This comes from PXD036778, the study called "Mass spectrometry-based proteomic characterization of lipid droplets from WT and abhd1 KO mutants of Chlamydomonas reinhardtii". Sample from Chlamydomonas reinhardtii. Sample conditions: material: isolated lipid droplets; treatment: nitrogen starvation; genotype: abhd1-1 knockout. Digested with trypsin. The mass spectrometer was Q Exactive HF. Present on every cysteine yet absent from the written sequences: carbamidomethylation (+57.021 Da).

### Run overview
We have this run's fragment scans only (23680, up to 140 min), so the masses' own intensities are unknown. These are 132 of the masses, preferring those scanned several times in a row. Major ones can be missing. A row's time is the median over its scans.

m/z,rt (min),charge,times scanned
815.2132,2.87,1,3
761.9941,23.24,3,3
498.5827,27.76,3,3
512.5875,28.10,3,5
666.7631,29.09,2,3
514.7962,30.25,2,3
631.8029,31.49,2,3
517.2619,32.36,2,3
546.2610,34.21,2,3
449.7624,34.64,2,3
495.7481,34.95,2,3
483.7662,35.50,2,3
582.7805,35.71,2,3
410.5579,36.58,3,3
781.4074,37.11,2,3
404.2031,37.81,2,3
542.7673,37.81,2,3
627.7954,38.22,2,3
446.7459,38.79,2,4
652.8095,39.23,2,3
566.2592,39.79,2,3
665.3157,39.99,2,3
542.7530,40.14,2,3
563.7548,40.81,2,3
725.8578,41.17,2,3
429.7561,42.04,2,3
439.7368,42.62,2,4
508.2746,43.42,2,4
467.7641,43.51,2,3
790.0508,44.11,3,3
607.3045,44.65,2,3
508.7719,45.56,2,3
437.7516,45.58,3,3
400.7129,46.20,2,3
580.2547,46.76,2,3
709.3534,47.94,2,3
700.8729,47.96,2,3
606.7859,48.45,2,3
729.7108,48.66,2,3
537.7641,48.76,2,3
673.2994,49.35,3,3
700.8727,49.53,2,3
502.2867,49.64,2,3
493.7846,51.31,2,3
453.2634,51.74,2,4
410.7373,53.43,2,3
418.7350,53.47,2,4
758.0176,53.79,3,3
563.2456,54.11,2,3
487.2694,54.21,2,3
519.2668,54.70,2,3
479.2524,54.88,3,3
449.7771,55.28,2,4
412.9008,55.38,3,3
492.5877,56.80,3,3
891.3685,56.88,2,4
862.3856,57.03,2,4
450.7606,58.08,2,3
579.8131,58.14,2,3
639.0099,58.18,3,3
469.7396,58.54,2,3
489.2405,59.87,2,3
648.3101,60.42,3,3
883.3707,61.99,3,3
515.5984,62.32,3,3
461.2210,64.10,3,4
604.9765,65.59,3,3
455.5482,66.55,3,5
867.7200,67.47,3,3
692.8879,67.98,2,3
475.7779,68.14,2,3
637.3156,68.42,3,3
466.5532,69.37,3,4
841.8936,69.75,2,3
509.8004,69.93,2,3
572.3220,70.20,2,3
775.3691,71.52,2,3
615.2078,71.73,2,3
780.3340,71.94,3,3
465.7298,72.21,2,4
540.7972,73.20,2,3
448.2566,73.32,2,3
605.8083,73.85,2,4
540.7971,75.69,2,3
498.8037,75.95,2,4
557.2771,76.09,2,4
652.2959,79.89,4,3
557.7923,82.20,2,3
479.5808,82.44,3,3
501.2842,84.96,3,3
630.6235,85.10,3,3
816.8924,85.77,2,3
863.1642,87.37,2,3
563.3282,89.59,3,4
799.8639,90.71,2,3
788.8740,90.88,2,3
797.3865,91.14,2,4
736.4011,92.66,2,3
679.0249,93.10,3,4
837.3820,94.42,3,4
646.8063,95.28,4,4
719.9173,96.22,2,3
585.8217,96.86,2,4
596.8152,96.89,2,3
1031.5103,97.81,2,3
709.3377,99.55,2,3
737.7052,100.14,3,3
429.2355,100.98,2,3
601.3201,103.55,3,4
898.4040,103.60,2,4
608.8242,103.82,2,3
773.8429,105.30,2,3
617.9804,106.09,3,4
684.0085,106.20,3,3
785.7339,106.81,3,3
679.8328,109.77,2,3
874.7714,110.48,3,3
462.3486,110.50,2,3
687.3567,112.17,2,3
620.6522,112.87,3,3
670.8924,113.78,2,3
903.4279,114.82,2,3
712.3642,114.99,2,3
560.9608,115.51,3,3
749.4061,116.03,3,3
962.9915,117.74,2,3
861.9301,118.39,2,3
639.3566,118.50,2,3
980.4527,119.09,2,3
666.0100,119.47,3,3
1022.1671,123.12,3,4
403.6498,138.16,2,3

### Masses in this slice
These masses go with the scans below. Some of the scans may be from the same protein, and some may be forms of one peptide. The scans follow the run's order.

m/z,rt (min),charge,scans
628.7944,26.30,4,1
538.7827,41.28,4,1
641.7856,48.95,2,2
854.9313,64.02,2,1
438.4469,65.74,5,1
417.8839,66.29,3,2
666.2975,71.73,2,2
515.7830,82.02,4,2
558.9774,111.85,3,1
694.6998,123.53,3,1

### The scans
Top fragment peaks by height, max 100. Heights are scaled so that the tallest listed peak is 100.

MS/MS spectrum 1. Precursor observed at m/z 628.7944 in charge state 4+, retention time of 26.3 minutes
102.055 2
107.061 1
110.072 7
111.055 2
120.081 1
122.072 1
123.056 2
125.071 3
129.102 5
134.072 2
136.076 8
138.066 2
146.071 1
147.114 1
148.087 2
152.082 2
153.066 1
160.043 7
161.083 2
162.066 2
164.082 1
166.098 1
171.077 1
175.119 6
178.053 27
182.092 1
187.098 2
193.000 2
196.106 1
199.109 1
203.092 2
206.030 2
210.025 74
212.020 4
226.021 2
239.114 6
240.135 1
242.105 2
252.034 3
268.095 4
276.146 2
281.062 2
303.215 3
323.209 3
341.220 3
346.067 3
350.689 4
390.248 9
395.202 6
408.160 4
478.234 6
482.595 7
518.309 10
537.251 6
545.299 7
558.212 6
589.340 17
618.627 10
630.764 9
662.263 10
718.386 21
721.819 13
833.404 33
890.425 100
Ion assignments: 175.119 -> y(1) +R; 303.215 -> y(2) +K; 390.248 -> y(3) +S; 518.309 -> y(4) +Q; 589.340 -> y(5) +A; 718.386 -> y(6) +E; 240.135 -> y(6)+++; 833.404 -> y(7) +D; 890.425 -> y(8) +G; 239.114 -> b(2) +HT; 395.202 -> b(4) +GV; 350.689 -> y(6)-H2O++; 111.055 -> b(2)-H2O++; 102.055 -> immonium E; 110.072 -> immonium H; 136.076 -> immonium Y
First choice: HTGVM(ox)VGM(ox)GQKDSYVGDEAQSKR, 90%
Source protein: Actin (P53498)

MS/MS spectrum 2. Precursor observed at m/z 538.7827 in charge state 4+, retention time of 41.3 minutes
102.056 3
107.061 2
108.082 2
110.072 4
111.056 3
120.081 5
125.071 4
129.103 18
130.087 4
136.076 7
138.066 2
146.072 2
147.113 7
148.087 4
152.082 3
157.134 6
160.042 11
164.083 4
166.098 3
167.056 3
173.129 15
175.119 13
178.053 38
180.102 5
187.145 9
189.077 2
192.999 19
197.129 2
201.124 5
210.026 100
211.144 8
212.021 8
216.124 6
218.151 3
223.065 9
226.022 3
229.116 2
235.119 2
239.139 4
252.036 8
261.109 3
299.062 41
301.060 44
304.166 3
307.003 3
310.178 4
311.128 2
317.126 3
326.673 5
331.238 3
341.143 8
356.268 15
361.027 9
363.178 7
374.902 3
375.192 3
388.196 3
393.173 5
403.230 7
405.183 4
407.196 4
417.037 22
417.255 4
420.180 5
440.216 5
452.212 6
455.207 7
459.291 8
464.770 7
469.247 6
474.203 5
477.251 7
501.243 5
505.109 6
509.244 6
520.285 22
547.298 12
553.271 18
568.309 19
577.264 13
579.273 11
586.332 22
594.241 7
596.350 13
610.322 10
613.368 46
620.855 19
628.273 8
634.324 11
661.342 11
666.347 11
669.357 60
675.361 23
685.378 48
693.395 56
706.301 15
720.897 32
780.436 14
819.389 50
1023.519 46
Ion assignments: 147.113 -> y(1) +K; 218.151 -> y(2) +A; 331.238 -> y(3) +L; 459.291 -> y(4) +Q; 596.350 -> y(5) +H; 693.395 -> y(6) +P; 780.436 -> y(7) +S; 1023.519 -> y(9) +DQ; 201.124 -> b(2) +TV; 669.357 -> b(6); 129.103 -> y(1)-H2O; 130.087 -> y(1)-NH3; 577.264 -> y(10)-NH3++; 326.673 -> b(6)-NH3++; 173.129 -> a(2); 341.143 -> internal-PEN; 363.178 -> internal-PHQ; 440.216 -> internal-PENV; 547.298 -> internal-PHQLA; 102.056 -> immonium E; 110.072 -> immonium H
First choice: TVKPENVTLM(ox)DQSPHQLAK, 99%
Source protein: MPBQ/MSBQ methyltransferase (VTE3, Q6VPQ2)

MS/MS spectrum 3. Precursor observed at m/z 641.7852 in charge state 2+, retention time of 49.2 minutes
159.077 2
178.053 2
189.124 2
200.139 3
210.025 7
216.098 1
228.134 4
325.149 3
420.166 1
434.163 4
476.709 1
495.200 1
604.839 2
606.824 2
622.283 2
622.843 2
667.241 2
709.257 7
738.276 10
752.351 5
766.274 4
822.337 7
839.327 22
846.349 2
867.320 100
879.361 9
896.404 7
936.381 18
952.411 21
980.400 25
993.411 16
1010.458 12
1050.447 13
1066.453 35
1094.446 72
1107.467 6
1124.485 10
Ion assignments: nothing assigned
First choice: unidentified

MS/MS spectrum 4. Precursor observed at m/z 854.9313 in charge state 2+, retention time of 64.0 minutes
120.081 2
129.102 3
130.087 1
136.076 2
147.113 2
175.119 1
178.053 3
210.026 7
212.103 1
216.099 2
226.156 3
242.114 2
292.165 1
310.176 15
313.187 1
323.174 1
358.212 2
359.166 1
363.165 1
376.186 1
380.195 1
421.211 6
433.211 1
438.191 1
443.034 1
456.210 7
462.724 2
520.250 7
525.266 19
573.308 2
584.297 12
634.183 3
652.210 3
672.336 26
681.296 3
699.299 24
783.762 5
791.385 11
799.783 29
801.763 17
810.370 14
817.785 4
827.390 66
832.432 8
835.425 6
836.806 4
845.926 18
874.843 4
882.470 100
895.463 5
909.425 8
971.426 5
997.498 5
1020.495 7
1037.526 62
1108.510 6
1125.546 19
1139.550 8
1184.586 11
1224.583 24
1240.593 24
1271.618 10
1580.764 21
Ion assignments: 147.113 -> y(1) +K; 310.176 -> y(2) +Y; 525.266 -> y(4) +SQ; 672.336 -> y(5) +F; 882.470 -> y(7) +PI; 997.498 -> y(8) +D; 1125.546 -> y(9) +Q; 1240.593 -> y(10) +D; 1580.764 -> y(14); 226.156 -> b(2) +KP; 584.297 -> b(6); 827.390 -> b(8) +QD; 462.724 -> b(9)++ +P; 1037.526 -> b(10) +I; 1184.586 -> b(11) +F; 1271.618 -> b(12) +S; 129.102 -> y(1)-H2O; 130.087 -> y(1)-NH3; 292.165 -> y(2)-H2O; 421.211 -> y(3)-NH3; 810.370 -> b(8)-NH3; 1020.495 -> b(10)-NH3; 845.926 -> parent-H2O++; 216.099 -> internal-SQ; 242.114 -> internal-PGS; 358.212 -> internal-PIF; 363.165 -> internal-FSQ; 456.210 -> internal-PGSVD; 120.081 -> immonium F; 136.076 -> immonium Y
First choice: KPGSVDQDPIFSQYK, 99%
Source protein: Chlorophyll a-b binding protein, chloroplastic (LhcI-5, Q75VY6)

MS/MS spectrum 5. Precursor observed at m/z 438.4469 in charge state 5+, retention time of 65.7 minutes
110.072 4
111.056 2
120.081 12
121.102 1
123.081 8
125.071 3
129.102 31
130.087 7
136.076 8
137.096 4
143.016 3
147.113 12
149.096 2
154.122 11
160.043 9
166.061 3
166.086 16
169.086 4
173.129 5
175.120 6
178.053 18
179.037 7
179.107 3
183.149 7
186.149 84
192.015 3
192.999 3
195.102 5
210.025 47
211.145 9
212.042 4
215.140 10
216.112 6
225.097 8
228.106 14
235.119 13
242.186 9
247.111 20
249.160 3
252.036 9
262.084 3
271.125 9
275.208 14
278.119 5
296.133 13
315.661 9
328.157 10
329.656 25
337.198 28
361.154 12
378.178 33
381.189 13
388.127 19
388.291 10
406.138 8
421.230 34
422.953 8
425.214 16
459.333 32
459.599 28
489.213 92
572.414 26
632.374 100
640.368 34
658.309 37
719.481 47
Ion assignments: 147.113 -> y(1) +K; 275.208 -> y(2) +K; 388.291 -> y(3) +L; 459.333 -> y(4) +A; 572.414 -> y(5) +L; 719.481 -> y(6) +F; 640.368 -> y(11)++; 459.599 -> y(12)+++ +P; 247.111 -> b(2) +VM(ox); 361.154 -> b(3) +N; 489.213 -> b(4) +Q; 129.102 -> y(1)-H2O; 130.087 -> y(1)-NH3; 425.214 -> b(4)-CH4SO; 658.309 -> internal-PHSHAQ; 110.072 -> immonium H; 120.081 -> immonium F
First choice: VM(ox)NQPLLPHSHAQFLALKK, 99%
Source protein: Phospholipid/glycerol acyltransferase domain-containing protein (CHLRE_05g248150v5, A0A2K3DS05)

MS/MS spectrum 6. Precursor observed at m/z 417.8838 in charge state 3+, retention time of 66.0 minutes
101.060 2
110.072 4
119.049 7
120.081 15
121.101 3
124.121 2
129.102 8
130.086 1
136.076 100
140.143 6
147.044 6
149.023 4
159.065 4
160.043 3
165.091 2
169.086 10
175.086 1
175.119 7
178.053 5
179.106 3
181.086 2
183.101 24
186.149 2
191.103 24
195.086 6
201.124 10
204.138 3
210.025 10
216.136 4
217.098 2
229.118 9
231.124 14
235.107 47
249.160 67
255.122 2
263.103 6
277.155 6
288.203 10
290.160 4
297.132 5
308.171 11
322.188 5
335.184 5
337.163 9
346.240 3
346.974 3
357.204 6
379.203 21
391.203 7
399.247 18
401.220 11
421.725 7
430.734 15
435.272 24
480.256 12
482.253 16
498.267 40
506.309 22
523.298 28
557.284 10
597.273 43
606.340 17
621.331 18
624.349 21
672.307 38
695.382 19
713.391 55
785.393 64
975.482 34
Ion assignments: 191.103 -> y(2) +TA; 498.267 -> y(5) +HGL; 713.391 -> y(7) +SK; 357.204 -> y(7)++; 430.734 -> y(8)++ +F; 975.482 -> y(9) +D; 277.155 -> b(2) +YI; 480.256 -> y(5)-H2O; 695.382 -> y(7)-H2O; 421.725 -> y(8)-H2O++; 249.160 -> a(2); 308.171 -> internal-HGL; 110.072 -> immonium H; 120.081 -> immonium F; 136.076 -> immonium Y
First choice: YIDFSKHGLTA, 99%
Source protein: Phospholipid/glycerol acyltransferase domain-containing protein (CHLRE_05g248150v5, A0A2K3DS05)

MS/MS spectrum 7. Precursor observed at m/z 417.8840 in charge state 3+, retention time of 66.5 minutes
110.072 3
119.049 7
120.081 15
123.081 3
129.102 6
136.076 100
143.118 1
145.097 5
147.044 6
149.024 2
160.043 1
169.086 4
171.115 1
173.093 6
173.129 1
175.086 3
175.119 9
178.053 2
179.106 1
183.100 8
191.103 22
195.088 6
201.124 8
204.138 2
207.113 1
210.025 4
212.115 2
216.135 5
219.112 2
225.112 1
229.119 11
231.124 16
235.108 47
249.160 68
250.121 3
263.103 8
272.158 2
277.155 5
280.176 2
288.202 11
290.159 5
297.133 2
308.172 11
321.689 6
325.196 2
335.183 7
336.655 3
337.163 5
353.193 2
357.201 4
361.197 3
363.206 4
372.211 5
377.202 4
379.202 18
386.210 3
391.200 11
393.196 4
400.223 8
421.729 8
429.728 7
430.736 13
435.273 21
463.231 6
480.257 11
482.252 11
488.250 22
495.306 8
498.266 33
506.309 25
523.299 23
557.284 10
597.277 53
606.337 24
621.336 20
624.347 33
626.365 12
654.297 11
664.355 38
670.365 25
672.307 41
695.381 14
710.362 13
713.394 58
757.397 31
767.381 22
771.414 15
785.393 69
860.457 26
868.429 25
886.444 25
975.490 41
The same precursor as scan 6. The peaks in common include that scan's b(2), y(2), y(5), y(7), y(7)++, y(8)++ and y(9).
Ion assignments: 191.103 -> y(2) +TA; 498.266 -> y(5) +HGL; 626.365 -> y(6) +K; 713.394 -> y(7) +S; 357.201 -> y(7)++; 860.457 -> y(8) +F; 430.736 -> y(8)++; 975.490 -> y(9) +D; 488.250 -> y(9)++; 277.155 -> b(2) +YI; 173.093 -> y(2)-H2O; 480.257 -> y(5)-H2O; 695.381 -> y(7)-H2O; 421.729 -> y(8)-H2O++; 249.160 -> a(2); 308.172 -> internal-HGL; 335.183 -> internal-SKH-H2O; 353.193 -> internal-SKH; 363.206 -> internal-FSK; 110.072 -> immonium H; 120.081 -> immonium F; 136.076 -> immonium Y
First choice: YIDFSKHGLTA, 99%
Source protein: Phospholipid/glycerol acyltransferase domain-containing protein (CHLRE_05g248150v5, A0A2K3DS05)

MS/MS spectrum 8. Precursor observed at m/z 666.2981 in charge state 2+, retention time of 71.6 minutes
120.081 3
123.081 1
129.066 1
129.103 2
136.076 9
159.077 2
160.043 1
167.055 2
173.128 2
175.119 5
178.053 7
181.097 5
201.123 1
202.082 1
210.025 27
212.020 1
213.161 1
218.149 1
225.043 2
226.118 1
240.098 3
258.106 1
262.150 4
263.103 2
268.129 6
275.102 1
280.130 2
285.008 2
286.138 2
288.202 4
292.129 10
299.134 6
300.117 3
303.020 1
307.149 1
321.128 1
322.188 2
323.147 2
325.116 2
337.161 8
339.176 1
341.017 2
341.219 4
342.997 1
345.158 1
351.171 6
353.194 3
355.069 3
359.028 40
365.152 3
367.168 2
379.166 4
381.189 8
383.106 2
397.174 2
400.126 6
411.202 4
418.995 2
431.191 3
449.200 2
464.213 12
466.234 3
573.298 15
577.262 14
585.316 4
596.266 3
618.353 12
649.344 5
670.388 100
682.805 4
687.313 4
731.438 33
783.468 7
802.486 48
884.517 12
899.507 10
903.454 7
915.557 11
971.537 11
Ion assignments: 280.130 -> y(2) +NF; 464.213 -> y(4) +PS; 292.129 -> b(2) +YQ; 577.262 -> b(5) +PST; 263.103 -> y(2)-NH3; 275.102 -> b(2)-NH3; 120.081 -> immonium F; 136.076 -> immonium Y
First choice: YQPSTYQPSNF, 90%
Source protein: Uncharacterized protein (CHLRE_02g083650v5, A8I885)

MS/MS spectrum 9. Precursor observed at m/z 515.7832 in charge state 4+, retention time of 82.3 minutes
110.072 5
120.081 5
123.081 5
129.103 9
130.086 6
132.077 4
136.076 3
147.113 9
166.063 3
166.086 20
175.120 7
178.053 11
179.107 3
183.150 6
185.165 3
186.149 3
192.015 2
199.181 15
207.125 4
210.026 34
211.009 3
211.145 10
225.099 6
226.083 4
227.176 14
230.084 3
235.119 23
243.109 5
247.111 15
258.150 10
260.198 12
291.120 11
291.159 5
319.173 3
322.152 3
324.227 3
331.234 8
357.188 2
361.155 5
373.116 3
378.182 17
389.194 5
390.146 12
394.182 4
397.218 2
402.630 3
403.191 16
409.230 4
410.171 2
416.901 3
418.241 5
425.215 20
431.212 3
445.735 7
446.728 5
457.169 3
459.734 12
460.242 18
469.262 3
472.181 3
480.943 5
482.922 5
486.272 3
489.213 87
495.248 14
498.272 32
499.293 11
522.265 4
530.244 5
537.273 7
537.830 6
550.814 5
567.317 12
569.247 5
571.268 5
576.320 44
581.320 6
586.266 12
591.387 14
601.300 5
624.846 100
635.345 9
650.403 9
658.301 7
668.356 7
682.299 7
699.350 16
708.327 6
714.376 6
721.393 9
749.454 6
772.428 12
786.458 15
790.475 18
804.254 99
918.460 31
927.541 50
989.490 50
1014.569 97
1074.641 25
Compared with scan 5, this peptide measures about 128.09 Da lighter. The peaks in common include scan 5's b(2), b(3), b(4) and y(1). Moved by the same mass, divided by the ion's charge: scan 5's y(3) to 260.198 (y(2) here), y(4) to 331.234 (y(3) here), y(6) to 591.387 (y(5) here), y(11)++ to 576.320 (y(10)++ here), y(12)+++ to 416.901 (y(11)+++ here).
Ion assignments: 147.113 -> y(1) +K; 260.198 -> y(2) +L; 331.234 -> y(3) +A; 591.387 -> y(5) +FL; 927.541 -> y(8) +HAQ; 1014.569 -> y(9) +S; 576.320 -> y(10)++ +H; 624.846 -> y(11)++ +P; 416.901 -> y(11)+++; 786.458 -> y(14)++ +PLL; 247.111 -> b(2) +VM(ox); 361.155 -> b(3) +N; 489.213 -> b(4) +Q; 586.266 -> b(5) +P; 699.350 -> b(6) +L; 129.103 -> y(1)-H2O; 130.086 -> y(1)-NH3; 425.215 -> b(4)-CH4SO; 522.265 -> b(5)-CH4SO; 183.150 -> internal-PL-CO; 199.181 -> internal-LL-CO; 207.125 -> internal-PH-CO; 211.145 -> internal-PL; 225.099 -> internal-HS; 227.176 -> internal-LL; 235.119 -> internal-PH; 243.109 -> internal-NQ; 322.152 -> internal-PHS; 324.227 -> internal-PLL; 390.146 -> internal-M(ox)NQ; 530.244 -> internal-PHSHA; 110.072 -> immonium H; 120.081 -> immonium F
First choice: VM(ox)NQPLLPHSHAQFLALK, 99%
Source protein: Phospholipid/glycerol acyltransferase domain-containing protein (CHLRE_05g248150v5, A0A2K3DS05)

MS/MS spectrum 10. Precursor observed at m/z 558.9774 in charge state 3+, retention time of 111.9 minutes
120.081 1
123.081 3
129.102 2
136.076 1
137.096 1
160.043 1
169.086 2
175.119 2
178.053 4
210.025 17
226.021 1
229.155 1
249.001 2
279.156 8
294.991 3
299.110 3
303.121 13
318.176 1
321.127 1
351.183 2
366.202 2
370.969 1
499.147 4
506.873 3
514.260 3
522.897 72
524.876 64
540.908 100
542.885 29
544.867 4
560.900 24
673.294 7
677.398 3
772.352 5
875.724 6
Ion assignments: 318.176 -> y(3) +GNK; 677.398 -> y(6) +FLV; 673.294 -> b(6); 772.352 -> b(7) +V; 129.102 -> y(1)-H2O; 120.081 -> immonium F
First choice: TERGNDVIIFLVGNK, 90%
Source protein: Uncharacterized protein (CHLRE_01g047550v5, A8HN42)

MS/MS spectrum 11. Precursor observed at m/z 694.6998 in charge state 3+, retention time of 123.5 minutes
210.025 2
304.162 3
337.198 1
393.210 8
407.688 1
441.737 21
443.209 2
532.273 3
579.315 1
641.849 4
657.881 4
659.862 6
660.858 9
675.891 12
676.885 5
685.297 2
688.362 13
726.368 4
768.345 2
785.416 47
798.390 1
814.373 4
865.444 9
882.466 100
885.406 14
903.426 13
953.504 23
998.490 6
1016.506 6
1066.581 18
Ion assignments: 304.162 -> y(2) +ER; 532.273 -> y(4) +VE; 688.362 -> y(6) +GV; 785.416 -> y(7) +P; 393.210 -> y(7)++; 882.466 -> y(8) +P; 441.737 -> y(8)++; 953.504 -> y(9) +A; 1066.581 -> y(10) +L; 903.426 -> b(9); 1016.506 -> b(10) +I; 865.444 -> y(8)-NH3; 814.373 -> b(8)-H2O; 885.406 -> b(9)-H2O; 998.490 -> b(10)-H2O; 579.315 -> internal-PPGVVE
First choice: VTADWTGTAILAPPGVVEER, 90%
Source protein: Phospholipid/glycerol acyltransferase domain-containing protein (CHLRE_05g248150v5, A0A2K3DS05)

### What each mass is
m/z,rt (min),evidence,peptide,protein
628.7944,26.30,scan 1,HTGVM(ox)VGM(ox)GQKDSYVGDEAQSKR,Actin (P53498)
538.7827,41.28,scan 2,TVKPENVTLM(ox)DQSPHQLAK,VTE3
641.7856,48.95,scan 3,unknown,-
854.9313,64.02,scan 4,KPGSVDQDPIFSQYK,LhcI-5
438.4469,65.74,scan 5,VM(ox)NQPLLPHSHAQFLALKK,Phospholipid/glycerol acyltransferase domain-containing protein (A0A2K3DS05)
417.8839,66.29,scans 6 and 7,YIDFSKHGLTA,Phospholipid/glycerol acyltransferase domain-containing protein (A0A2K3DS05)
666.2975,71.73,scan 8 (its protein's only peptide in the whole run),YQPSTYQPSNF,Uncharacterized protein (A8I885) (rests on one peptide)
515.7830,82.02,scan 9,VM(ox)NQPLLPHSHAQFLALK,Phospholipid/glycerol acyltransferase domain-containing protein (A0A2K3DS05)
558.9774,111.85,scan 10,TERGNDVIIFLVGNK,Uncharacterized protein (A8HN42)
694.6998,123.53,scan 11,VTADWTGTAILAPPGVVEER,Phospholipid/glycerol acyltransferase domain-containing protein (A0A2K3DS05)

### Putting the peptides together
- Scans 5, 6, 7, 9 and 11: 4 peptides of Phospholipid/glycerol acyltransferase domain-containing protein (CHLRE_05g248150v5, A0A2K3DS05). These scans cover residues 318-336, 339-358 and 360-370 of its 370 residues.